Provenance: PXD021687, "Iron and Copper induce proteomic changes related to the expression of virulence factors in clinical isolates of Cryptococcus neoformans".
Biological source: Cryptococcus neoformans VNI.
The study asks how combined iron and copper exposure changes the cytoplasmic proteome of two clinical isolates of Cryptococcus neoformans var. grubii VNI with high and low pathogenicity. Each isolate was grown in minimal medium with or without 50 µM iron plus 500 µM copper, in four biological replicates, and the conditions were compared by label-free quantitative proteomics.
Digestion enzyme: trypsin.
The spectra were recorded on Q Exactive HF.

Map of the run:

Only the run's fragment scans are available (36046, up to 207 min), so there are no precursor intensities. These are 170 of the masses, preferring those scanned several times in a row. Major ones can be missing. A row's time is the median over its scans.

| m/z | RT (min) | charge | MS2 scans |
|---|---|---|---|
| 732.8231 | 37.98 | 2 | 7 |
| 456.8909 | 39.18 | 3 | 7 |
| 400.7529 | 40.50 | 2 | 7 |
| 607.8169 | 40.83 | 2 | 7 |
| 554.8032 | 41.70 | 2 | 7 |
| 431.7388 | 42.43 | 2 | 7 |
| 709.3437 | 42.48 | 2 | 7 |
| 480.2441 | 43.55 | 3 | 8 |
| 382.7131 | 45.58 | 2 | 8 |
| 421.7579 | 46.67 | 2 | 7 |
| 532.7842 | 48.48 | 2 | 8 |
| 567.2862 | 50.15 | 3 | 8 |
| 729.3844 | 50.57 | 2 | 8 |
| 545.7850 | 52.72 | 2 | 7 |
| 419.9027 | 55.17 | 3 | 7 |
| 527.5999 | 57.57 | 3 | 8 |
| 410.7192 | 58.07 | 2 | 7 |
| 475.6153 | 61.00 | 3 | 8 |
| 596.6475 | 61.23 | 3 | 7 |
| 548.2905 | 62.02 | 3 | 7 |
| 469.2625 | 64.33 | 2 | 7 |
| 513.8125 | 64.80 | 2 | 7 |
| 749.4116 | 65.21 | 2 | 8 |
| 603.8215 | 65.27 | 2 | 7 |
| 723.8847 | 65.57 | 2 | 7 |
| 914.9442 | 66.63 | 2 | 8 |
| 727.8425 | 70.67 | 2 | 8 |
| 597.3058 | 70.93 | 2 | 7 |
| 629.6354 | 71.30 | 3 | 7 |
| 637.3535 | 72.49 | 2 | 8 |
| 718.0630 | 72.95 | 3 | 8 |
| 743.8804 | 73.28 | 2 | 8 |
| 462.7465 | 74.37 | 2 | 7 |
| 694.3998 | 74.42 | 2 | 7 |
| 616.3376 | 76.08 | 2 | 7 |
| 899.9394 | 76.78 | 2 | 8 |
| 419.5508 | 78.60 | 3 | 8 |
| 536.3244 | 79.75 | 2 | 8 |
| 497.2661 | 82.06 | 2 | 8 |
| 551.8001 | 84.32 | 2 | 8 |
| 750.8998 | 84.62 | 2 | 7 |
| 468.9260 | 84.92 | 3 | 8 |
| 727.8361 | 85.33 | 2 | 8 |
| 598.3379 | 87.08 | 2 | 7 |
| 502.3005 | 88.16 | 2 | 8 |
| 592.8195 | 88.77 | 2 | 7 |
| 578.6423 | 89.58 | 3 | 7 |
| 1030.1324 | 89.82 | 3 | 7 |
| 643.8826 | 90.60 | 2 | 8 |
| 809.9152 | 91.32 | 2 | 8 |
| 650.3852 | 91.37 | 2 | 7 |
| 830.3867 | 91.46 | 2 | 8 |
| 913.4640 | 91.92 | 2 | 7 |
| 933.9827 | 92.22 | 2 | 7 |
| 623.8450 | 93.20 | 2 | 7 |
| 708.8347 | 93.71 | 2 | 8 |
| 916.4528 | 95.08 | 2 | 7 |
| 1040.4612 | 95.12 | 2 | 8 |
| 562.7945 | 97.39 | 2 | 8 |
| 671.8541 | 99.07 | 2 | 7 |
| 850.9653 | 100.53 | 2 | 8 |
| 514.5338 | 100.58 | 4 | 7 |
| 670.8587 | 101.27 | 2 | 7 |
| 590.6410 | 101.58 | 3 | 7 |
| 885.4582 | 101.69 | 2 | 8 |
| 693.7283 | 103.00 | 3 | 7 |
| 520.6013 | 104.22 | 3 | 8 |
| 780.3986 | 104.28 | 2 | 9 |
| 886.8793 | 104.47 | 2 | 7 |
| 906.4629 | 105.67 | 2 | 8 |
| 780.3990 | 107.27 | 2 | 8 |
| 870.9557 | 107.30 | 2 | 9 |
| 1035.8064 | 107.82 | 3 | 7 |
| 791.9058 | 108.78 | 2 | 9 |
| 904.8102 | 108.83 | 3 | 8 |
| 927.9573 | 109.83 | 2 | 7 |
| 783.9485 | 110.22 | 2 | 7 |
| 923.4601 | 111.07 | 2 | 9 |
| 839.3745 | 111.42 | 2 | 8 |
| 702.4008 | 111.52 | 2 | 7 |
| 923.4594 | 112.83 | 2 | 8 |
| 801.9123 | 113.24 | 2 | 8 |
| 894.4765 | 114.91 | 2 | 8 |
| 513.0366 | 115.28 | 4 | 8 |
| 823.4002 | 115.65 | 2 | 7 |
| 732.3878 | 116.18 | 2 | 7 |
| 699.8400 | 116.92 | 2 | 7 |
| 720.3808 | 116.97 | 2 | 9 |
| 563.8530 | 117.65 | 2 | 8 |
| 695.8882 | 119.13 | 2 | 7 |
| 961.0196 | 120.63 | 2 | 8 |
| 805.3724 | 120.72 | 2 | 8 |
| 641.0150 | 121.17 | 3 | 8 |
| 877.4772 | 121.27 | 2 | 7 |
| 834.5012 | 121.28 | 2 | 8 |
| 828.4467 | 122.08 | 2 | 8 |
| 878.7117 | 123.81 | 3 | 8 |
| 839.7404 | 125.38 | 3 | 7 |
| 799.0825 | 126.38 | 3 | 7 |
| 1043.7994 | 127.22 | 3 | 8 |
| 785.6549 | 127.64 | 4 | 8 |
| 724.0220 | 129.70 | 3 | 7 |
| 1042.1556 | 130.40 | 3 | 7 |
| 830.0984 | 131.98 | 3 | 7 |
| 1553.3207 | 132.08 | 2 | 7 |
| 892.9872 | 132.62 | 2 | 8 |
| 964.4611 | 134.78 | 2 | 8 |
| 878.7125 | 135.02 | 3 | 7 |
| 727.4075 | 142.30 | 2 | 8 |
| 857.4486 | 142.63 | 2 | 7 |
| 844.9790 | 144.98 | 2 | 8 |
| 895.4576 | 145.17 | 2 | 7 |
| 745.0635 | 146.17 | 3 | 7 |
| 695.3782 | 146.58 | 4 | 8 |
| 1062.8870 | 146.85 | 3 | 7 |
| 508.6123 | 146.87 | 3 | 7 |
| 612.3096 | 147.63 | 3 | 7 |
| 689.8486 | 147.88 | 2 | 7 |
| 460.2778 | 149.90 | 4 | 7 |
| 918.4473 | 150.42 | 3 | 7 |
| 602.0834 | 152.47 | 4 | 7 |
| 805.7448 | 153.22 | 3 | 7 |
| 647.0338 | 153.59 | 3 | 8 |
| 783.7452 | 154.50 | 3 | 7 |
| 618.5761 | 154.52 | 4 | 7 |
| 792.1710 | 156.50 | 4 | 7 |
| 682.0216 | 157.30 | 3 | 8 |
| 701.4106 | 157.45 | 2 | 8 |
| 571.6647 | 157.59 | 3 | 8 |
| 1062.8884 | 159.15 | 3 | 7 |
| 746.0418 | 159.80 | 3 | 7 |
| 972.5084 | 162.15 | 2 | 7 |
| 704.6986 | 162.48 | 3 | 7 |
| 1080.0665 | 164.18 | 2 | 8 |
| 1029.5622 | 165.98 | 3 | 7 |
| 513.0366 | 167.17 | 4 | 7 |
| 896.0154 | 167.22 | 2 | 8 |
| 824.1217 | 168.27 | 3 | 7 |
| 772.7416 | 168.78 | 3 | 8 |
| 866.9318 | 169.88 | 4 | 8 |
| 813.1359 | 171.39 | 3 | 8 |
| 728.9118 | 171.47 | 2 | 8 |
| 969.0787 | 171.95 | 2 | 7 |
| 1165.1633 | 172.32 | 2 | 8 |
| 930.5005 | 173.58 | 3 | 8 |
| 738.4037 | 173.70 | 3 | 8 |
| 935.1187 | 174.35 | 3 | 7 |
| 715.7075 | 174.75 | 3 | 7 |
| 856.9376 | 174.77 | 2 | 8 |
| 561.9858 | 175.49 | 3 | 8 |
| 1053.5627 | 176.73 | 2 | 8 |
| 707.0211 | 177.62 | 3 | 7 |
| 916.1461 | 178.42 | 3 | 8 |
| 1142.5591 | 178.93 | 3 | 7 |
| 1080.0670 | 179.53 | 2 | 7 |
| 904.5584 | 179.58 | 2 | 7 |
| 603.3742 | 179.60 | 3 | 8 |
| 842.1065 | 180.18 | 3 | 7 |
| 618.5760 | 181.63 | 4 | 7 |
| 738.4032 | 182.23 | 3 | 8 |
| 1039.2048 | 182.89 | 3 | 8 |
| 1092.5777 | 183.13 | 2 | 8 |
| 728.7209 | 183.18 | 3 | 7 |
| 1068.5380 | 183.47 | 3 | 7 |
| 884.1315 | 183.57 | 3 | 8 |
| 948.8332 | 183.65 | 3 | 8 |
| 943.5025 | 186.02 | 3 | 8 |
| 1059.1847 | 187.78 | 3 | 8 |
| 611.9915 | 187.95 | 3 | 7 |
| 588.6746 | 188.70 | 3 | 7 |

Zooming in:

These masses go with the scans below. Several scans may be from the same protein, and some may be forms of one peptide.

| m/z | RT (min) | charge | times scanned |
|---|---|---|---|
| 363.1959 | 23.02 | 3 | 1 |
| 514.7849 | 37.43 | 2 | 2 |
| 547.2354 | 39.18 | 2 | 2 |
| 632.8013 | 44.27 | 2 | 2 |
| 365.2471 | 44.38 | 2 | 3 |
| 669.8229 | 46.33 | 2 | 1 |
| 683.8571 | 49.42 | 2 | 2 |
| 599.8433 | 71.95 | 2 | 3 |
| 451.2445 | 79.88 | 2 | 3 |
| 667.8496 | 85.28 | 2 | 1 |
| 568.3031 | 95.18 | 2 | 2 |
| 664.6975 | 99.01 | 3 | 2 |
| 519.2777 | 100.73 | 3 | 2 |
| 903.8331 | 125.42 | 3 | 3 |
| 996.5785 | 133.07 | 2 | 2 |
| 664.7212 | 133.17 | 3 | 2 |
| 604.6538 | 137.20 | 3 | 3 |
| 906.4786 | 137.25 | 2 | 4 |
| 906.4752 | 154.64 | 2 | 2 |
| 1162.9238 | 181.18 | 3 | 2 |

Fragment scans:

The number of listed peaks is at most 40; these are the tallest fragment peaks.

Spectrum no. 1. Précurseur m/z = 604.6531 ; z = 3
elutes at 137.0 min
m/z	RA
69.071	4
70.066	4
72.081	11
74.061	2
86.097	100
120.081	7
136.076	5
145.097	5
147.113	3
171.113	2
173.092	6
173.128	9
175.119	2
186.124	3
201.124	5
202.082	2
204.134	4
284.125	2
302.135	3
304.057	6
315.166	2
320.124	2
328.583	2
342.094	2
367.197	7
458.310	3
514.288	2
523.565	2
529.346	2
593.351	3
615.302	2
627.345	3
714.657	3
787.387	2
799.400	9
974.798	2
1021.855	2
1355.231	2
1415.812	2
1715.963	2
Explained peaks:
147.11,y1
74.06,y1²⁺
204.13,y2
367.20,y3
627.35,y5
799.40,y7
173.09,b2
302.14,b3
514.29,b5
787.39,b8
186.12,y2-H2O
284.13,b3-H2O
145.10,a2
171.11,int IG
173.13,int LS-CO
201.12,int LS
320.12,int GDF
72.08,Imm-V
86.10,Imm-L/I
120.08,Imm-F
136.08,Imm-Y
Proposed sequence: ATEVLSDAIIGDFLYGK, probability 99%
From: Presequence protease, mitochondrial (CNAG_01339, J9VMX9)

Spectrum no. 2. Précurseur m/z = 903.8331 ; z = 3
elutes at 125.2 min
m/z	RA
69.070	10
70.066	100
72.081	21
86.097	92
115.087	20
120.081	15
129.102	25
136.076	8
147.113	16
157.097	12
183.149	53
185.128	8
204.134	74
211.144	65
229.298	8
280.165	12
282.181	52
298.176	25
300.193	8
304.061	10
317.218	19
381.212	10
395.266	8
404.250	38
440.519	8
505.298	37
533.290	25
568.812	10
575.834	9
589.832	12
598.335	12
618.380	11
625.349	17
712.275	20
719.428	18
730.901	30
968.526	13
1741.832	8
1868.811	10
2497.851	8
Explained peaks:
147.11,y1
204.13,y2
317.22,y3
404.25,y4
505.30,y5
618.38,y6
719.43,y7
730.90,y14²⁺
598.34,b5
968.53,b9
533.29,b10²⁺
589.83,b11²⁺
625.35,b12²⁺
129.10,y1-H2O
300.19,y3-NH3
183.15,int LP-CO
185.13,int AL
211.14,int LP
280.17,int PLS-H2O
282.18,int ALP
298.18,int PLS
395.27,int ALPL
70.07,Imm-P
86.10,Imm-L/I
120.08,Imm-F
Proposed sequence: SFLHIGEALPLAPLSTSQQTLTSLGK, probability 90%
From: Presequence protease, mitochondrial (CNAG_01339, J9VMX9)

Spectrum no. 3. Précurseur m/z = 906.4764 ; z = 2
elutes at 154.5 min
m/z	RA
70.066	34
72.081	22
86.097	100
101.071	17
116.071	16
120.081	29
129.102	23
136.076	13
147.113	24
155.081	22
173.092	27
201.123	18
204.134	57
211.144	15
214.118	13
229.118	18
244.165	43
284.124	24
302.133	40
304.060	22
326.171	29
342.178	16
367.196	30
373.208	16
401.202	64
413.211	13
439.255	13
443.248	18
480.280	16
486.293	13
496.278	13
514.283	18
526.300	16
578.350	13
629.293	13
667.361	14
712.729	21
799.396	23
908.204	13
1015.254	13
Same neutral mass as scan 1, in a different charge state, but 18 min later. The peaks in common include scan 1's b2, b3, b5, y1, y2, y3 and y7.
Explained peaks:
147.11,y1
204.13,y2
367.20,y3
480.28,y4
799.40,y7
173.09,b2
302.13,b3
401.20,b4
514.28,b5
129.10,y1-H2O
155.08,b2-H2O
284.12,b3-H2O
496.28,b5-H2O
373.21,a4
486.29,a5
201.12,int LS
229.12,int EV
443.25,int TEVL
72.08,Imm-V
86.10,Imm-L/I
120.08,Imm-F
136.08,Imm-Y
Proposed sequence: ATEVLSDAIIGDFLYGK, probability 99%
From: Presequence protease, mitochondrial (CNAG_01339, J9VMX9)

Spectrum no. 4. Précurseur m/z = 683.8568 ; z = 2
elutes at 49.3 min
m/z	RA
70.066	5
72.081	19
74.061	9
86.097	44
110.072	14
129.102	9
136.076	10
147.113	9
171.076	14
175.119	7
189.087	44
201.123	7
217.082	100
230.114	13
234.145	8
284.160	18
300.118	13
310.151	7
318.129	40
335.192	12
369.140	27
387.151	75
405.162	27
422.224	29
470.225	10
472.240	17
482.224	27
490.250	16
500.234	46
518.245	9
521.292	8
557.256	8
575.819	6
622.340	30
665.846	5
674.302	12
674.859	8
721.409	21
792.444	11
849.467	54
Explained peaks:
147.11,y1
234.15,y2
335.19,y3
422.22,y4
521.29,y5
622.34,y6
721.41,y7
792.44,y8
849.47,y9
575.82,y12²⁺
217.08,b2
318.13,b3
405.16,b4
518.25,b5
129.10,y1-H2O
300.12,b3-H2O
387.15,b4-H2O
500.23,b5-H2O
557.26,b6-H2O
189.09,a2
490.25,a5
201.12,int SI
72.08,Imm-V
74.06,Imm-T
86.10,Imm-L/I
Proposed sequence: SETSIGAVTVSTSK, probability 99%
From: Presequence protease, mitochondrial (CNAG_01339, J9VMX9)

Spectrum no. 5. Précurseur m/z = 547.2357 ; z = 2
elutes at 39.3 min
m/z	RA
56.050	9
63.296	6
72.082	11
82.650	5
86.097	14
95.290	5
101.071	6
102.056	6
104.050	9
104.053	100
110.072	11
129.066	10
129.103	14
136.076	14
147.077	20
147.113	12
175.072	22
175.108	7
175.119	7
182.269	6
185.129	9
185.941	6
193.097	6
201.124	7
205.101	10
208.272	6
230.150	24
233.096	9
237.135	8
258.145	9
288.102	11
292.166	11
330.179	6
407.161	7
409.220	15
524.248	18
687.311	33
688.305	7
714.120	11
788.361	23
Explained peaks:
175.12,y1
409.22,y3
524.25,y4
687.31,y5
788.36,y6
175.07,b2
407.16,b4
288.10,b3-H2O
147.08,a2
205.10,int MT-CO
233.10,int MT
104.05,Imm-M
136.08,Imm-Y
Proposed sequence: SSMTYDYAR, probability 99%
From: Presequence protease, mitochondrial (CNAG_01339, J9VMX9)

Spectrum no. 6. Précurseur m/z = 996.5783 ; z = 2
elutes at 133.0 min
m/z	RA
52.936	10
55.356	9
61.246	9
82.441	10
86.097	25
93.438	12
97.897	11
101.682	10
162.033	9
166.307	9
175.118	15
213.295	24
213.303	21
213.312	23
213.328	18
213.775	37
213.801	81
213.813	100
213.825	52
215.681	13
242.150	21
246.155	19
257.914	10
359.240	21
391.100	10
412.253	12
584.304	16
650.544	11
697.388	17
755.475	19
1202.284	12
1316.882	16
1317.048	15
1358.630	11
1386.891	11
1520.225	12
Explained peaks:
175.12,y1
246.16,y2
359.24,y3
755.48,y7
412.25,b4
584.30,b6
697.39,b7
86.10,Imm-L/I
Proposed sequence: VAIQGDILGLQEPLSVLAR, probability 90%
From: Presequence protease, mitochondrial (CNAG_01339, J9VMX9)

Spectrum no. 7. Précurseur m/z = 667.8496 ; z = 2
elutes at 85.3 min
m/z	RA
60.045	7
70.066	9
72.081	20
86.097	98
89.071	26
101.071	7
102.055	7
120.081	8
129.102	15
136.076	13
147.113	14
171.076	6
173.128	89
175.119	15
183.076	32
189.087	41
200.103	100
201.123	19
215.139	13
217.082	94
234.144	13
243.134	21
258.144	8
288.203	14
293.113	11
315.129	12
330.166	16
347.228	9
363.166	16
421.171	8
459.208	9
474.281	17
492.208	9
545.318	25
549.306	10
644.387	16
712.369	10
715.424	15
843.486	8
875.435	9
Explained peaks:
175.12,y1
288.20,y2
474.28,y3
545.32,y4
644.39,y5
715.42,y6
843.49,y7
200.10,b2
363.17,b3
492.21,b4
183.08,b2-NH3
293.11,int YE
421.17,int QYE
72.08,Imm-V
86.10,Imm-L/I
101.07,Imm-Q
102.06,Imm-E
136.08,Imm-Y
Proposed sequence: AQYEQAVAWLR, probability 99%
From: Presequence protease, mitochondrial (CNAG_01339, J9VMX9)

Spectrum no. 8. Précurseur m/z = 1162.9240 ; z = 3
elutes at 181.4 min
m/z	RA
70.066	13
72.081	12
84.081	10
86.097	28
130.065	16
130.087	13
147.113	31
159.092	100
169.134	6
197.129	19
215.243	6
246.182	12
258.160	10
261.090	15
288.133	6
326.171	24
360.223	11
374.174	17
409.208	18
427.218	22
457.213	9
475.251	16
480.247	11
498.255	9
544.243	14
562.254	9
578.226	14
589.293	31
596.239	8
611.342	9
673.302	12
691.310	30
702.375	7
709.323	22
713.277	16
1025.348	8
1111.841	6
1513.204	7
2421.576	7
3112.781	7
Explained peaks:
147.11,y1
246.18,y2
360.22,y3
475.25,y4
589.29,y5
702.38,y6
261.09,b2
374.17,b3
562.25,b5
709.32,b6
130.09,y1-NH3
457.21,b4-H2O
544.24,b5-H2O
691.31,b6-H2O
169.13,int VP-CO
197.13,int VP
288.13,int TW
326.17,int PVE
427.22,int PITD
498.26,int PVETA
611.34,int PVETAI
70.07,Imm-P
72.08,Imm-V
84.08,Imm-K-NH3
86.10,Imm-L/I
159.09,Imm-W
Proposed sequence: EMITSFPITDPSGLTWVPVETAINNAINDNVK, probability 90%
From: Presequence protease, mitochondrial (CNAG_01339, J9VMX9)

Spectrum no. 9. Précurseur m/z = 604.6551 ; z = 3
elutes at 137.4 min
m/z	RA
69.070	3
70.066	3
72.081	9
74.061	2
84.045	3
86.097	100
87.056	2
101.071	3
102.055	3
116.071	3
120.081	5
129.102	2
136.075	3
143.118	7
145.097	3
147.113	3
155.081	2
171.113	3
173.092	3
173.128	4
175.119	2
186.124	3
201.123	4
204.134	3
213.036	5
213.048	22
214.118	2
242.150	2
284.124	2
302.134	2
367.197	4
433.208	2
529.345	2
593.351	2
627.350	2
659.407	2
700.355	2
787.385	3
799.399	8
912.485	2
Same neutral mass as scan 3, in a different charge state, but 17 min earlier. Recurring here: that scan's b2, b3, y1, y2, y3 and y7.
Explained peaks:
147.11,y1
74.06,y1²⁺
204.13,y2
367.20,y3
627.35,y5
799.40,y7
912.49,y8
173.09,b2
302.13,b3
787.39,b8
129.10,y1-H2O
186.12,y2-H2O
155.08,b2-H2O
284.12,b3-H2O
145.10,a2
143.12,int IG-CO
171.11,int IG
173.13,int LS-CO
201.12,int LS
433.21,int IGDF
72.08,Imm-V
84.05,Imm-E-H2O
86.10,Imm-L/I
102.06,Imm-E
120.08,Imm-F
136.08,Imm-Y
Proposed sequence: ATEVLSDAIIGDFLYGK, probability 99%
From: Presequence protease, mitochondrial (CNAG_01339, J9VMX9)

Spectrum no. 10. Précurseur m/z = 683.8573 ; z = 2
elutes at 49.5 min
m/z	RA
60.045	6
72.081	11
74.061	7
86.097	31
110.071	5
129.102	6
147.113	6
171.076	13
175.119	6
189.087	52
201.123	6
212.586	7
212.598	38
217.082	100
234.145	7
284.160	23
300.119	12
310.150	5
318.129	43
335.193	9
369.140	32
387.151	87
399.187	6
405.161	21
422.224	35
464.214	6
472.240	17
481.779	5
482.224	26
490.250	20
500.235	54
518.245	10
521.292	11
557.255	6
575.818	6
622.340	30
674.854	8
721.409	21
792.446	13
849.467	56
The same precursor as scan 4 and at about the same time. Recurring here: scan 4's y3, y4, y5, y6, y7, y8, y9 and y12²⁺.
Explained peaks:
147.11,y1
234.15,y2
335.19,y3
422.22,y4
521.29,y5
622.34,y6
721.41,y7
792.45,y8
849.47,y9
481.78,y10²⁺
575.82,y12²⁺
217.08,b2
318.13,b3
405.16,b4
518.25,b5
129.10,y1-H2O
300.12,b3-H2O
387.15,b4-H2O
500.24,b5-H2O
557.26,b6-H2O
60.05,a1
189.09,a2
490.25,a5
674.85,prec-H2O²⁺
201.12,int SI
72.08,Imm-V
74.06,Imm-T
86.10,Imm-L/I
Proposed sequence: SETSIGAVTVSTSK, probability 99%
From: Presequence protease, mitochondrial (CNAG_01339, J9VMX9)

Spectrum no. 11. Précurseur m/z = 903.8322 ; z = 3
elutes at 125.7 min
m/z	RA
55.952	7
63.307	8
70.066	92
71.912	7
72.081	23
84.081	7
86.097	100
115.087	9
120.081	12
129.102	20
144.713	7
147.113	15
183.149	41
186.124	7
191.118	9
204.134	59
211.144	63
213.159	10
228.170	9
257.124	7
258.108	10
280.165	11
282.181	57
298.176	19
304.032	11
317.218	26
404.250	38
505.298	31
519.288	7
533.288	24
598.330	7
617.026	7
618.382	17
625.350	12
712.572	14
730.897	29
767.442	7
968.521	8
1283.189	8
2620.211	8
Same precursor as scan 2 and at about the same time. Shared peaks include that scan's b12²⁺, y1, y2, y3, y4, y5, y6 and y14²⁺.
Explained peaks:
147.11,y1
204.13,y2
317.22,y3
404.25,y4
505.30,y5
618.38,y6
730.90,y14²⁺
598.33,b5
968.52,b9
533.29,b10²⁺
625.35,b12²⁺
129.10,y1-H2O
186.12,y2-H2O
183.15,int LP-CO
211.14,int LP
257.12,int QQ
258.11,int GEA
280.17,int PLS-H2O
282.18,int ALP
298.18,int PLS
70.07,Imm-P
84.08,Imm-K-NH3
86.10,Imm-L/I
120.08,Imm-F
Proposed sequence: SFLHIGEALPLAPLSTSQQTLTSLGK, probability 90%
From: Presequence protease, mitochondrial (CNAG_01339, J9VMX9)

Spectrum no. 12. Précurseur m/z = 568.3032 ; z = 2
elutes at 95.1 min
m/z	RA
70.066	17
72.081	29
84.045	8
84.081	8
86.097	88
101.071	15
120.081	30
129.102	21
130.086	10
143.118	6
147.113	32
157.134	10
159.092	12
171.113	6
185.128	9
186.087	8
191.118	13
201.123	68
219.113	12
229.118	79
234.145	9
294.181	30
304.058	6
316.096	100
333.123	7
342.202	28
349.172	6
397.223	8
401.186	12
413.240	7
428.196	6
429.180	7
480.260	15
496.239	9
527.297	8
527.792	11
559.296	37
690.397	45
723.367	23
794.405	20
Explained peaks:
147.11,y1
234.15,y2
349.17,y3
496.24,y4
723.37,y7
794.41,y8
229.12,b2
342.20,b3
413.24,b4
129.10,y1-H2O
130.09,y1-NH3
201.12,a2
559.30,prec-H2O²⁺
143.12,int AV-CO
157.13,int LA-CO
171.11,int AV
185.13,int LA
72.08,Imm-V
84.08,Imm-K-NH3
86.10,Imm-L/I
120.08,Imm-F
Proposed sequence: DLLAGAVFDSK, probability 99%
From: Presequence protease, mitochondrial (CNAG_01339, J9VMX9)

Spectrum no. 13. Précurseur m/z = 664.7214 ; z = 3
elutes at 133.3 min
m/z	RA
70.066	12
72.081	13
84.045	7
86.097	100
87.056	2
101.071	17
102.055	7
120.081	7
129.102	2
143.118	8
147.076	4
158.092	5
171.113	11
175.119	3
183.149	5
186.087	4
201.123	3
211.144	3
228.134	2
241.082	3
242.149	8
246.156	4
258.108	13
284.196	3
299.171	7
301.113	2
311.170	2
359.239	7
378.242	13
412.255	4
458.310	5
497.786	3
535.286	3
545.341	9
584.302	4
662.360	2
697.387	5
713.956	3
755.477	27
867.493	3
The same neutral mass as scan 6, at another charge and at about the same time. Shared peaks include scan 6's b4, b6, b7, y1, y2, y3 and y7.
Explained peaks:
175.12,y1
246.16,y2
359.24,y3
458.31,y4
545.34,y5
755.48,y7
378.24,y7²⁺
171.11,b2
284.20,b3
412.26,b4
584.30,b6
697.39,b7
867.49,b9
158.09,y1-NH3
497.79,y9-H2O²⁺
143.12,a2
183.15,int PL-CO
186.09,int QG
201.12,int LS
211.14,int PL
242.15,int IQ
258.11,int QE
299.17,int IQG
301.11,int QGD
70.07,Imm-P
72.08,Imm-V
84.05,Imm-E-H2O
86.10,Imm-L/I
101.07,Imm-Q
102.06,Imm-E
Proposed sequence: VAIQGDILGLQEPLSVLAR, probability 99%
From: Presequence protease, mitochondrial (CNAG_01339, J9VMX9)

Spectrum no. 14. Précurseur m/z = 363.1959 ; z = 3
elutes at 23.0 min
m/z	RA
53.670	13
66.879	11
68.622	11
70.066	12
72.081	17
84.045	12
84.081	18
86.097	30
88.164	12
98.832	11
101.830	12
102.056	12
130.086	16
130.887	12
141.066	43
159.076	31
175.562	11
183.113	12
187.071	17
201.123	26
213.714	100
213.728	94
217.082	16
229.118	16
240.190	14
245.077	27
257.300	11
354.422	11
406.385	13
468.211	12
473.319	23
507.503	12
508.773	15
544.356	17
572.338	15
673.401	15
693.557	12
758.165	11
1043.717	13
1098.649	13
Explained peaks:
473.32,y4
544.36,y5
673.40,y6
508.77,y9²⁺
187.07,b2
130.09,y1-NH3
159.08,a2
72.08,Imm-V
84.05,Imm-E-H2O
84.08,Imm-K-NH3
86.10,Imm-L/I
102.06,Imm-E
Proposed sequence: ADEVEAGLRK, probability 99%
From: Presequence protease, mitochondrial (CNAG_01339, J9VMX9)

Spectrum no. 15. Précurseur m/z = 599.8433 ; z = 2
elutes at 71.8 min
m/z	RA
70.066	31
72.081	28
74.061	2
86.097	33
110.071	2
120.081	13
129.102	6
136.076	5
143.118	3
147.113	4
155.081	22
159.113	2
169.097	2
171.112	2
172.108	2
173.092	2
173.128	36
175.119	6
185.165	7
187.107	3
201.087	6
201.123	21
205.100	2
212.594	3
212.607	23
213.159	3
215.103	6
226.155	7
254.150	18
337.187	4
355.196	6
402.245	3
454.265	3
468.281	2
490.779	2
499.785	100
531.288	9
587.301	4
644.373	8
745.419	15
Explained peaks:
175.12,y1
402.25,y3
531.29,y4
644.37,y5
745.42,y6
499.79,y9²⁺
201.12,b2
355.20,b4
454.27,b5
490.78,y9-H2O²⁺
337.19,b4-H2O
173.13,a2
155.08,int PG
254.15,int PGV
468.28,int PGVTL
70.07,Imm-P
72.08,Imm-V
74.06,Imm-T
86.10,Imm-L/I
Proposed sequence: SLPGVTLEQVR, probability 99%
From: Presequence protease, mitochondrial (CNAG_01339, J9VMX9)

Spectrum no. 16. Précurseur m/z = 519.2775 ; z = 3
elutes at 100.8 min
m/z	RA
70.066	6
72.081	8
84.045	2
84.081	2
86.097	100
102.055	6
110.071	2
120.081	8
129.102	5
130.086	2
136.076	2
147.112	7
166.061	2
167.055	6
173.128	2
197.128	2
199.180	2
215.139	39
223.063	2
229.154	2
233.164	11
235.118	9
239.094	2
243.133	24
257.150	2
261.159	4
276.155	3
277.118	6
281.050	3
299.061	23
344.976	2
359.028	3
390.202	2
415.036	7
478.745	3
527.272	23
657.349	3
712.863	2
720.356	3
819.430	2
Explained peaks:
147.11,y1
276.16,y2
720.36,y6
819.43,y7
478.75,y8²⁺
527.27,y9²⁺
657.35,y11²⁺
243.13,b2
390.20,b3
129.10,y1-H2O
130.09,y1-NH3
712.86,y12-H2O²⁺
215.14,a2
233.16,int FI-CO
235.12,int PH
261.16,int FI
277.12,int EF
70.07,Imm-P
72.08,Imm-V
84.05,Imm-E-H2O
84.08,Imm-K-NH3
86.10,Imm-L/I
102.06,Imm-E
110.07,Imm-H
120.08,Imm-F
Proposed sequence: LEFIPHVAEMLEK, probability 99%
From: Presequence protease, mitochondrial (CNAG_01339, J9VMX9)

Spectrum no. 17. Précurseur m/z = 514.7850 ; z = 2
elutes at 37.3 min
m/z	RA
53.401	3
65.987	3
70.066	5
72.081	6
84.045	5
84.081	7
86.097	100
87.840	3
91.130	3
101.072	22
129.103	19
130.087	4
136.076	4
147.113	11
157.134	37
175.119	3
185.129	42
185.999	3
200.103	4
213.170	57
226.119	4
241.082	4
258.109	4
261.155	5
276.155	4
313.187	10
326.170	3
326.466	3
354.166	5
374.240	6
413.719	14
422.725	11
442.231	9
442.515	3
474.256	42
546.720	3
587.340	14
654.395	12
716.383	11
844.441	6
Explained peaks:
147.11,y1
276.16,y2
474.26,y4
587.34,y5
716.38,y6
844.44,y7
422.73,y7²⁺
185.13,b2
313.19,b3
442.23,b4
129.10,y1-H2O
130.09,y1-NH3
413.72,y7-H2O²⁺
157.13,a2
200.10,int AQ
258.11,int QE
70.07,Imm-P
84.05,Imm-E-H2O
84.08,Imm-K-NH3
86.10,Imm-L/I
101.07,Imm-Q
Proposed sequence: LAQELPTEK, probability 99%
From: Presequence protease, mitochondrial (CNAG_01339, J9VMX9)

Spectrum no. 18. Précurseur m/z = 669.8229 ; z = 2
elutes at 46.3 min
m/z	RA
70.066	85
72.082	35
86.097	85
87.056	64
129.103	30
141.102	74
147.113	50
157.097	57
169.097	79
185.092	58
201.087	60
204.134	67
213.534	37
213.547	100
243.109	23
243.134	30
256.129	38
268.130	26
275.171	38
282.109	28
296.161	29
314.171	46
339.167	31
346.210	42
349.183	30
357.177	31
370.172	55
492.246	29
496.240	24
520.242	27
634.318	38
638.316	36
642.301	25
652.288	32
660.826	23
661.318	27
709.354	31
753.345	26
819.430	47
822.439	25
Explained peaks:
147.11,y1
204.13,y2
275.17,y3
346.21,y4
638.32,y6
709.35,y7
822.44,y8
185.09,b2
370.17,b4
129.10,y1-H2O
282.11,b3-NH3
157.10,a2
201.09,int EA
70.07,Imm-P
86.10,Imm-L/I
87.06,Imm-N
Proposed sequence: SPNAM(ox)LAYEAAGK, probability 99%
From: Presequence protease, mitochondrial (CNAG_01339, J9VMX9)

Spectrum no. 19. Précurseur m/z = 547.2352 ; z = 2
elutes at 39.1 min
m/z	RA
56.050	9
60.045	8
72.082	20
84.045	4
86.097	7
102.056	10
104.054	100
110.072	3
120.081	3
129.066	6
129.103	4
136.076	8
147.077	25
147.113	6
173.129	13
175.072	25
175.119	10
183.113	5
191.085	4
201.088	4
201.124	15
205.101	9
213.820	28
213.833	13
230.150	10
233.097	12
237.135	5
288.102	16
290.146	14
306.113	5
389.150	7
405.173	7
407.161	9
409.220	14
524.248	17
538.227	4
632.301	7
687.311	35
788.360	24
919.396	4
The same precursor as scan 5 and at about the same time. Shared peaks include that scan's b2, b4, y1, y3, y4, y5 and y6.
Explained peaks:
175.12,y1
409.22,y3
524.25,y4
687.31,y5
788.36,y6
919.40,y7
175.07,b2
306.11,b3
407.16,b4
288.10,b3-H2O
389.15,b4-H2O
60.05,a1
147.08,a2
538.23,prec-H2O²⁺
205.10,int MT-CO
233.10,int MT
104.05,Imm-M
136.08,Imm-Y
Proposed sequence: SSMTYDYAR, probability 99%
From: Presequence protease, mitochondrial (CNAG_01339, J9VMX9)

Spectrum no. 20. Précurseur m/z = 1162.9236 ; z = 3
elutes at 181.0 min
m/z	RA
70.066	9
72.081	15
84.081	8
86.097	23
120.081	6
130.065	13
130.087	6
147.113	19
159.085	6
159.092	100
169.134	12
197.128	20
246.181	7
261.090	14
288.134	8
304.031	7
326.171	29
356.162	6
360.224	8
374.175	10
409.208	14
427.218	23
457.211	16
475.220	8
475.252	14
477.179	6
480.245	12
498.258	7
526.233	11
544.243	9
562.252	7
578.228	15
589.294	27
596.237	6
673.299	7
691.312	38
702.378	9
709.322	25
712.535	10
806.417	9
The same precursor as scan 8 and at about the same time. The peaks in common include that scan's b5, b6, y1, y2, y3, y4, y5 and y6.
Explained peaks:
147.11,y1
246.18,y2
360.22,y3
475.25,y4
589.29,y5
702.38,y6
806.42,y15²⁺
261.09,b2
374.18,b3
475.22,b4
562.25,b5
709.32,b6
130.09,y1-NH3
356.16,b3-H2O
457.21,b4-H2O
544.24,b5-H2O
691.31,b6-H2O
169.13,int VP-CO
197.13,int VP
288.13,int TW
326.17,int PVE
427.22,int PITD
498.26,int PVETA
70.07,Imm-P
72.08,Imm-V
84.08,Imm-K-NH3
86.10,Imm-L/I
120.08,Imm-F
159.09,Imm-W
Proposed sequence: EMITSFPITDPSGLTWVPVETAINNAINDNVK, probability 90%
From: Presequence protease, mitochondrial (CNAG_01339, J9VMX9)

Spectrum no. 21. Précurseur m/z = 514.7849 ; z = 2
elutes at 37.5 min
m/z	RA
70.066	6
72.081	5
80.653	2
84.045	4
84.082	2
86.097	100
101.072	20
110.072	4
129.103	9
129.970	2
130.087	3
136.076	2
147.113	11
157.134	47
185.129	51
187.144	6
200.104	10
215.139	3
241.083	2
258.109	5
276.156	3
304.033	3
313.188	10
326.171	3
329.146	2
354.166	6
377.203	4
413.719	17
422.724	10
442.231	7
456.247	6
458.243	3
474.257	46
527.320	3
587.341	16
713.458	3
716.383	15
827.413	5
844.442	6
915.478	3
The same precursor as scan 17 and at about the same time. The peaks in common include scan 17's b4, y1, y2, y4, y5, y6, y7 and y7²⁺.
Explained peaks:
147.11,y1
276.16,y2
377.20,y3
474.26,y4
587.34,y5
716.38,y6
844.44,y7
422.72,y7²⁺
915.48,y8
458.24,y8²⁺
185.13,b2
313.19,b3
442.23,b4
129.10,y1-H2O
130.09,y1-NH3
456.25,y4-H2O
827.41,y7-NH3
413.72,y7-H2O²⁺
157.13,a2
200.10,int AQ
258.11,int QE
329.15,int AQE
70.07,Imm-P
84.05,Imm-E-H2O
84.08,Imm-K-NH3
86.10,Imm-L/I
101.07,Imm-Q
Proposed sequence: LAQELPTEK, probability 99%
From: Presequence protease, mitochondrial (CNAG_01339, J9VMX9)

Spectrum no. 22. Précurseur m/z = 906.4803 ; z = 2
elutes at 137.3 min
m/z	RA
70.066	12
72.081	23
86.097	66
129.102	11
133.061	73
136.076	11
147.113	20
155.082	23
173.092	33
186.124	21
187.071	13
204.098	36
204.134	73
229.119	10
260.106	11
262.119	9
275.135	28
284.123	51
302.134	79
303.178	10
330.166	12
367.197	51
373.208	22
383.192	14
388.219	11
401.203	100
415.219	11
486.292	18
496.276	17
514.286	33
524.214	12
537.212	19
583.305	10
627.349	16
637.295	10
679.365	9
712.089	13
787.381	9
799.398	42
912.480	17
Same neutral mass as scan 9, in a different charge state and at about the same time. The peaks in common include scan 9's b3, b8, y1, y2, y3, y5, y7 and y8.
Explained peaks:
147.11,y1
204.13,y2
367.20,y3
627.35,y5
799.40,y7
912.48,y8
173.09,b2
302.13,b3
401.20,b4
514.29,b5
787.38,b8
129.10,y1-H2O
186.12,y2-H2O
155.08,b2-H2O
284.12,b3-H2O
383.19,b4-H2O
496.28,b5-H2O
583.31,b6-H2O
373.21,a4
486.29,a5
187.07,int DA
229.12,int EV
330.17,int TEV
415.22,int VLSD
72.08,Imm-V
86.10,Imm-L/I
136.08,Imm-Y
Proposed sequence: ATEVLSDAIIGDFLYGK, probability 90%
From: Presequence protease, mitochondrial (CNAG_01339, J9VMX9)

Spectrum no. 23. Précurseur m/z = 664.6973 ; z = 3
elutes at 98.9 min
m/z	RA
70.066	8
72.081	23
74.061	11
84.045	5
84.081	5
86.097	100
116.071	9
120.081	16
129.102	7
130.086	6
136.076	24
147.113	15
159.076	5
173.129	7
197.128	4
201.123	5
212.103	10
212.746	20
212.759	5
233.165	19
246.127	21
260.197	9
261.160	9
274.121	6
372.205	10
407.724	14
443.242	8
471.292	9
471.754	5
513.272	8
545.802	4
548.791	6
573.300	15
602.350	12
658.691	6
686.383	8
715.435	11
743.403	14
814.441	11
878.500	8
Explained peaks:
147.11,y1
74.06,y1²⁺
260.20,y2
602.35,y5
715.44,y6
878.50,y7
573.30,b5
686.38,b6
743.40,b7
372.21,b7²⁺
814.44,b8
407.72,b8²⁺
443.24,b9²⁺
471.75,b10²⁺
129.10,y1-H2O
130.09,y1-NH3
513.27,b11-H2O²⁺
548.79,b12-H2O²⁺
658.69,prec-H2O³⁺
159.08,int GT
173.13,int TV-CO
201.12,int TV
72.08,Imm-V
84.05,Imm-E-H2O
84.08,Imm-K-NH3
86.10,Imm-L/I
136.08,Imm-Y
Proposed sequence: RSETVLGAAGTAYLNEVLK, probability 99%
From: Presequence protease, mitochondrial (CNAG_01339, J9VMX9)

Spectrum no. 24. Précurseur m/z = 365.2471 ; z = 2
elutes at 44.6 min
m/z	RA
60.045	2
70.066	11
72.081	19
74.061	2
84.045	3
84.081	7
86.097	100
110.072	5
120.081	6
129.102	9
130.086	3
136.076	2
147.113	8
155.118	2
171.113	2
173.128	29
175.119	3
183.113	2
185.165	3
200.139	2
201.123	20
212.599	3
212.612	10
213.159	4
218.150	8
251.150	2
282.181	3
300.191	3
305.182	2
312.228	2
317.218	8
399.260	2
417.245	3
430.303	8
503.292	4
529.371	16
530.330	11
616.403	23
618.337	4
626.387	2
Explained peaks:
147.11,y1
218.15,y2
317.22,y3
430.30,y4
529.37,y5
616.40,y6
201.12,b2
300.19,b3
129.10,y1-H2O
130.09,y1-NH3
200.14,y2-H2O
183.11,b2-H2O
282.18,b3-H2O
173.13,a2
171.11,int VA
185.17,int VI-CO
213.16,int VI
312.23,int VIV
399.26,int SVIV
60.05,Imm-S
72.08,Imm-V
84.08,Imm-K-NH3
86.10,Imm-L/I
Proposed sequence: LSVIVAK, probability 95%
From: Presequence protease, mitochondrial (CNAG_01339, J9VMX9)

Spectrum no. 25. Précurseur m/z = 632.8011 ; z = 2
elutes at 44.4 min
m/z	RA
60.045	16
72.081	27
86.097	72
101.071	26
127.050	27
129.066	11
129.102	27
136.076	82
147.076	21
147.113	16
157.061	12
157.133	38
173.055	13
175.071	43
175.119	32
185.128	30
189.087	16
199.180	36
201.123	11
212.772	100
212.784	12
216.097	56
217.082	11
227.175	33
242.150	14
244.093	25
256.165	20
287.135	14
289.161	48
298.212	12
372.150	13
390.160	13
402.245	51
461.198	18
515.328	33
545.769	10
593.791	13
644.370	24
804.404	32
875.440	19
Explained peaks:
175.12,y1
289.16,y2
402.25,y3
515.33,y4
644.37,y5
804.40,y6
875.44,y7
545.77,y9²⁺
175.07,b2
390.16,b4
461.20,b5
157.06,b2-H2O
244.09,b3-H2O
372.15,b4-H2O
60.05,a1
147.08,a2
199.18,int LL-CO
216.10,int SQ
227.18,int LL
287.14,int SQA
86.10,Imm-L/I
101.07,Imm-Q
Proposed sequence: SSSQAC(cam)ELLNR, probability 99%
From: Presequence protease, mitochondrial (CNAG_01339, J9VMX9)

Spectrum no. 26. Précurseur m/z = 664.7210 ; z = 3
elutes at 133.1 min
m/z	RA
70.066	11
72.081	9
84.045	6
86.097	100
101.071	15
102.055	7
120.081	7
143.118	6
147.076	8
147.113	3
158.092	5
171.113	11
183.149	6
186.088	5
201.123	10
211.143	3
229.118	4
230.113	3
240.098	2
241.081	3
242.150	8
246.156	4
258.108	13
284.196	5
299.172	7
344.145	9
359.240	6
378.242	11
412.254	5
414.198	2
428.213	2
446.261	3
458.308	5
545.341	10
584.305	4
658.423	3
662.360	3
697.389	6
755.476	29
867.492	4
Same neutral mass as scan 6, at another charge and at about the same time. Recurring here: that scan's b4, b6, b7, y2, y3 and y7.
Explained peaks:
246.16,y2
359.24,y3
458.31,y4
545.34,y5
658.42,y6
755.48,y7
378.24,y7²⁺
171.11,b2
284.20,b3
412.25,b4
584.31,b6
697.39,b7
867.49,b9
158.09,y1-NH3
143.12,a2
183.15,int PL-CO
186.09,int QG
201.12,int LS
211.14,int PL
229.12,int DI
230.11,int QE-CO
240.10,int QE-H2O
242.15,int IQ
258.11,int QE
299.17,int IQG
414.20,int IQGD
428.21,int GLQE
70.07,Imm-P
72.08,Imm-V
84.05,Imm-E-H2O
86.10,Imm-L/I
101.07,Imm-Q
102.06,Imm-E
Proposed sequence: VAIQGDILGLQEPLSVLAR, probability 99%
From: Presequence protease, mitochondrial (CNAG_01339, J9VMX9)

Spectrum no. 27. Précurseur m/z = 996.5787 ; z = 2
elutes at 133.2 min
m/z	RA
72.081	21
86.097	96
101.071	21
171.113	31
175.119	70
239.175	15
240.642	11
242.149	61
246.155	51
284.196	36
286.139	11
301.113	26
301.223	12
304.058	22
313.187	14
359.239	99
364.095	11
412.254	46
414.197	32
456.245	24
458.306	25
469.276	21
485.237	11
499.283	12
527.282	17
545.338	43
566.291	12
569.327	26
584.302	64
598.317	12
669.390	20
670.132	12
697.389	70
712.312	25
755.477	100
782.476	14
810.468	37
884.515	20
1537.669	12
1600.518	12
The same neutral mass as scan 13, in a different charge state and at about the same time. Shared peaks include scan 13's b6, b7, y1, y2, y3, y4, y5 and y7.
Explained peaks:
175.12,y1
246.16,y2
359.24,y3
458.31,y4
545.34,y5
755.48,y7
884.52,y8
171.11,b2
284.20,b3
412.25,b4
469.28,b5
584.30,b6
697.39,b7
810.47,b8
566.29,b6-H2O
669.39,a7
782.48,a8
242.15,int IQ
286.14,int GDI
301.11,int QGD
313.19,int AIQ
414.20,int IQGD
72.08,Imm-V
86.10,Imm-L/I
101.07,Imm-Q
Proposed sequence: VAIQGDILGLQEPLSVLAR, probability 99%
From: Presequence protease, mitochondrial (CNAG_01339, J9VMX9)

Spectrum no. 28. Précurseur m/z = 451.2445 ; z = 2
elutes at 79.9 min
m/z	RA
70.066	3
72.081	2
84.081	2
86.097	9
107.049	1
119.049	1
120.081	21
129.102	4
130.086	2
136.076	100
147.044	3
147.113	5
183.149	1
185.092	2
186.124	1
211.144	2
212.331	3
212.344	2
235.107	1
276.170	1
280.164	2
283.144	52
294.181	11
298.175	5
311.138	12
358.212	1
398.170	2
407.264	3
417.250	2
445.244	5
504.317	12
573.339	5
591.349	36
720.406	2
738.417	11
Explained peaks:
147.11,y1
294.18,y2
407.26,y3
504.32,y4
591.35,y5
738.42,y6
311.14,b2
398.17,b3
129.10,y1-H2O
130.09,y1-NH3
276.17,y2-H2O
573.34,y5-H2O
720.41,y6-H2O
283.14,a2
183.15,int PL-CO
185.09,int SP
211.14,int PL
235.11,int FS
280.16,int SPL-H2O
298.18,int SPL
358.21,int PLF
445.24,int FSPL
70.07,Imm-P
84.08,Imm-K-NH3
86.10,Imm-L/I
120.08,Imm-F
136.08,Imm-Y
Proposed sequence: YFSPLFK, probability 99%
From: Presequence protease, mitochondrial (CNAG_01339, J9VMX9)

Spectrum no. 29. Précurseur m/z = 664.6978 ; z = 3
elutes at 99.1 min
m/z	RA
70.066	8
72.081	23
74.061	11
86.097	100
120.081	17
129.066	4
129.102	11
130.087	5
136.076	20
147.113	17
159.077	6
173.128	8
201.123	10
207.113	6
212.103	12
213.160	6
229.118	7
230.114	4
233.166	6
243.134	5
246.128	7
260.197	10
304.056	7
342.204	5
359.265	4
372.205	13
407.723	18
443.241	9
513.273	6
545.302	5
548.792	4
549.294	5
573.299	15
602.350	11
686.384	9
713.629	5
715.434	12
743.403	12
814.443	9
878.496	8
Same precursor as scan 23 and at about the same time. Recurring here: that scan's b8²⁺, b9²⁺, y1, y1²⁺, y2, y5, y6 and y7.
Explained peaks:
147.11,y1
74.06,y1²⁺
260.20,y2
359.27,y3
602.35,y5
715.43,y6
878.50,y7
573.30,b5
686.38,b6
743.40,b7
372.21,b7²⁺
814.44,b8
407.72,b8²⁺
443.24,b9²⁺
129.10,y1-H2O
130.09,y1-NH3
545.30,y10-H2O²⁺
513.27,b11-H2O²⁺
548.79,b12-H2O²⁺
129.07,int GA
159.08,int GT
173.13,int TV-CO
201.12,int TV
212.10,int AGT-H2O
213.16,int VL
229.12,int EV
230.11,int AGT
342.20,int EVL
72.08,Imm-V
86.10,Imm-L/I
136.08,Imm-Y
549.29,b12-H2O²⁺ 13C
Proposed sequence: RSETVLGAAGTAYLNEVLK, probability 99%
From: Presequence protease, mitochondrial (CNAG_01339, J9VMX9)

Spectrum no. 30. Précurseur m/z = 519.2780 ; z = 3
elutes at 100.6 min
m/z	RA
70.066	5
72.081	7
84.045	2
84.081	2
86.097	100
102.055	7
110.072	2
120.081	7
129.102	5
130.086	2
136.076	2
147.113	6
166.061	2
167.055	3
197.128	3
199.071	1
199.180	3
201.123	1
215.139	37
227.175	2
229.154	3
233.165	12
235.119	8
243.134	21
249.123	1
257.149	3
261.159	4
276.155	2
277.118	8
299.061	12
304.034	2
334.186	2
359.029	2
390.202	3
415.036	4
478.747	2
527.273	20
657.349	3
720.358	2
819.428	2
The same precursor as scan 16 and at about the same time. Recurring here: scan 16's b3, y1, y2, y6, y7, y8²⁺, y9²⁺ and y11²⁺.
Explained peaks:
147.11,y1
276.16,y2
720.36,y6
819.43,y7
478.75,y8²⁺
527.27,y9²⁺
657.35,y11²⁺
243.13,b2
390.20,b3
129.10,y1-H2O
130.09,y1-NH3
215.14,a2
233.17,int FI-CO
235.12,int PH
249.12,int EF-CO
261.16,int FI
277.12,int EF
334.19,int PHV
70.07,Imm-P
72.08,Imm-V
84.05,Imm-E-H2O
84.08,Imm-K-NH3
86.10,Imm-L/I
102.06,Imm-E
110.07,Imm-H
120.08,Imm-F
Proposed sequence: LEFIPHVAEMLEK, probability 99%
From: Presequence protease, mitochondrial (CNAG_01339, J9VMX9)

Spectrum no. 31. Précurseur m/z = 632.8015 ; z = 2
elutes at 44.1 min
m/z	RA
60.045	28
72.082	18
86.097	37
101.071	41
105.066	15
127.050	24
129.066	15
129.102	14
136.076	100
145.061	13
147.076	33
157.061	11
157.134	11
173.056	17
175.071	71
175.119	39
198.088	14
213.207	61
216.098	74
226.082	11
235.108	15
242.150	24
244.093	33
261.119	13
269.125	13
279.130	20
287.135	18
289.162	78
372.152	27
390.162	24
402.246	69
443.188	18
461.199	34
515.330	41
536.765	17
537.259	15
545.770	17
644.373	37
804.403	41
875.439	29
Same precursor as scan 25 and at about the same time. Shared peaks include that scan's y1, y2, y3, y4, y5, y6, y7 and y9²⁺.
Explained peaks:
175.12,y1
289.16,y2
402.25,y3
515.33,y4
644.37,y5
804.40,y6
875.44,y7
545.77,y9²⁺
175.07,b2
390.16,b4
461.20,b5
536.77,y9-H2O²⁺
537.26,y9-NH3²⁺
157.06,b2-H2O
244.09,b3-H2O
372.15,b4-H2O
443.19,b5-H2O
60.05,a1
147.08,a2
198.09,int SQ-H2O
216.10,int SQ
269.13,int SQA-H2O
287.14,int SQA
86.10,Imm-L/I
101.07,Imm-Q
Proposed sequence: SSSQAC(cam)ELLNR, probability 99%
From: Presequence protease, mitochondrial (CNAG_01339, J9VMX9)

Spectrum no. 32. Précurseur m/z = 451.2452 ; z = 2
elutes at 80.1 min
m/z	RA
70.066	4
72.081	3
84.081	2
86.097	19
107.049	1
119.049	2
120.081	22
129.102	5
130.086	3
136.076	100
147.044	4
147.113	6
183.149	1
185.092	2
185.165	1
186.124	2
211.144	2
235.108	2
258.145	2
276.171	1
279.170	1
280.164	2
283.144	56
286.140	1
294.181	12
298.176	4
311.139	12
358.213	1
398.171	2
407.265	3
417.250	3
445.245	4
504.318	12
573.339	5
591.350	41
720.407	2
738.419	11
The same precursor as scan 28 and at about the same time. The peaks in common include that scan's b2, b3, y1, y2, y3, y4, y5 and y6.
Explained peaks:
147.11,y1
294.18,y2
407.27,y3
504.32,y4
591.35,y5
738.42,y6
311.14,b2
398.17,b3
129.10,y1-H2O
130.09,y1-NH3
276.17,y2-H2O
573.34,y5-H2O
720.41,y6-H2O
283.14,a2
183.15,int PL-CO
185.09,int SP
211.14,int PL
235.11,int FS
280.16,int SPL-H2O
298.18,int SPL
358.21,int PLF
445.25,int FSPL
70.07,Imm-P
84.08,Imm-K-NH3
86.10,Imm-L/I
120.08,Imm-F
136.08,Imm-Y
Proposed sequence: YFSPLFK, probability 99%
From: Presequence protease, mitochondrial (CNAG_01339, J9VMX9)

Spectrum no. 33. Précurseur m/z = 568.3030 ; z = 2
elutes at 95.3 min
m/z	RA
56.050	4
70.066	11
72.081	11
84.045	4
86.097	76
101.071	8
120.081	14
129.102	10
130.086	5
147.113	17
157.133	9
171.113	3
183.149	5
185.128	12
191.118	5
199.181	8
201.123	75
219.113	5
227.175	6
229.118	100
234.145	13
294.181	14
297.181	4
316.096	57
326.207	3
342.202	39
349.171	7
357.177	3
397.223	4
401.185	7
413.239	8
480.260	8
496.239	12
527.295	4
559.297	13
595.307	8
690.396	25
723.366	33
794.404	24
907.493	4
Same precursor as scan 12 and at about the same time. Recurring here: that scan's b3, b4, y1, y2, y3, y4, y7 and y8.
Explained peaks:
147.11,y1
234.15,y2
349.17,y3
496.24,y4
595.31,y5
723.37,y7
794.40,y8
907.49,y9
229.12,b2
342.20,b3
413.24,b4
129.10,y1-H2O
130.09,y1-NH3
201.12,a2
559.30,prec-H2O²⁺
157.13,int LA-CO
171.11,int AV
185.13,int LA
199.18,int LL-CO
227.18,int LL
72.08,Imm-V
86.10,Imm-L/I
120.08,Imm-F
Proposed sequence: DLLAGAVFDSK, probability 99%
From: Presequence protease, mitochondrial (CNAG_01339, J9VMX9)

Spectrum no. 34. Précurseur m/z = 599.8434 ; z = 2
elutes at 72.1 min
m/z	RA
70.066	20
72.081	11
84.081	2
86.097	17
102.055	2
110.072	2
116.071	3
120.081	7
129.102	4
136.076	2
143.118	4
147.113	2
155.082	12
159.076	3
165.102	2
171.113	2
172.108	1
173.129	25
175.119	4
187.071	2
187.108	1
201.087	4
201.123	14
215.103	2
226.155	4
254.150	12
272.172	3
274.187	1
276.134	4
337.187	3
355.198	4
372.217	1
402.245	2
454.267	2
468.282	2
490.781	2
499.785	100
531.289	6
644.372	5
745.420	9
The same precursor as scan 15 and at about the same time. Shared peaks include scan 15's b4, b5, y1, y3, y4, y5, y6 and y9²⁺.
Explained peaks:
175.12,y1
274.19,y2
402.25,y3
531.29,y4
644.37,y5
745.42,y6
499.79,y9²⁺
201.12,b2
355.20,b4
454.27,b5
490.78,y9-H2O²⁺
337.19,b4-H2O
173.13,a2
155.08,int PG
254.15,int PGV
468.28,int PGVTL
70.07,Imm-P
72.08,Imm-V
86.10,Imm-L/I
102.06,Imm-E
Proposed sequence: SLPGVTLEQVR, probability 99%
From: Presequence protease, mitochondrial (CNAG_01339, J9VMX9)

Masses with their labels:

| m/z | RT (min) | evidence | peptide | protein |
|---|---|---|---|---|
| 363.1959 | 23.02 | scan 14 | ADEVEAGLRK | Presequence protease, mitochondrial (J9VMX9) |
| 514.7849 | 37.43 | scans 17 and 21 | LAQELPTEK | Presequence protease, mitochondrial (J9VMX9) |
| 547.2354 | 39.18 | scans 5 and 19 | SSMTYDYAR | Presequence protease, mitochondrial (J9VMX9) |
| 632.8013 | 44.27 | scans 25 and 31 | SSSQAC(cam)ELLNR | Presequence protease, mitochondrial (J9VMX9) |
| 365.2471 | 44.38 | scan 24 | LSVIVAK | Presequence protease, mitochondrial (J9VMX9) |
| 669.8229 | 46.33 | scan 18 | SPNAM(ox)LAYEAAGK | Presequence protease, mitochondrial (J9VMX9) |
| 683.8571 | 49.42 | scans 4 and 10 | SETSIGAVTVSTSK | Presequence protease, mitochondrial (J9VMX9) |
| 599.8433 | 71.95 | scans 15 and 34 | SLPGVTLEQVR | Presequence protease, mitochondrial (J9VMX9) |
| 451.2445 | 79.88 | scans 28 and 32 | YFSPLFK | Presequence protease, mitochondrial (J9VMX9) |
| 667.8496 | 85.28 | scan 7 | AQYEQAVAWLR | Presequence protease, mitochondrial (J9VMX9) |
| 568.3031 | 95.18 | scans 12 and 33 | DLLAGAVFDSK | Presequence protease, mitochondrial (J9VMX9) |
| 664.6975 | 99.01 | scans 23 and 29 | RSETVLGAAGTAYLNEVLK | Presequence protease, mitochondrial (J9VMX9) |
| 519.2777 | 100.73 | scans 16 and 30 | LEFIPHVAEMLEK | Presequence protease, mitochondrial (J9VMX9) |
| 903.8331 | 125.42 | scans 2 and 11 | SFLHIGEALPLAPLSTSQQTLTSLGK | Presequence protease, mitochondrial (J9VMX9) |
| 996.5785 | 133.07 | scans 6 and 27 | VAIQGDILGLQEPLSVLAR | Presequence protease, mitochondrial (J9VMX9) |
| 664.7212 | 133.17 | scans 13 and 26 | VAIQGDILGLQEPLSVLAR | Presequence protease, mitochondrial (J9VMX9) |
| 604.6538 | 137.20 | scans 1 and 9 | ATEVLSDAIIGDFLYGK | Presequence protease, mitochondrial (J9VMX9) |
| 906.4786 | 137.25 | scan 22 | ATEVLSDAIIGDFLYGK | Presequence protease, mitochondrial (J9VMX9) |
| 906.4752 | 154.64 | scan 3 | ATEVLSDAIIGDFLYGK | Presequence protease, mitochondrial (J9VMX9) |
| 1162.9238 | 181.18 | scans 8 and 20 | EMITSFPITDPSGLTWVPVETAINNAINDNVK | Presequence protease, mitochondrial (J9VMX9) |

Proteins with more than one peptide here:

- Scans 1, 2, 3, 4, 5, 6, 7, 8, 9, 10, 11, 12, 13, 14, 15, 16, 17, 18, 19, 20, 21, 22, 23, 24, 25, 26, 27, 28, 29, 30, 31, 32, 33 and 34: 17 peptides of Presequence protease, mitochondrial (CNAG_01339, J9VMX9). These scans cover residues 439-455, 551-582, 691-712, 714-729, 750-773, 797-841, 923-935, 957-984, 997-1007 and 1013-1043 of its 1081 residues.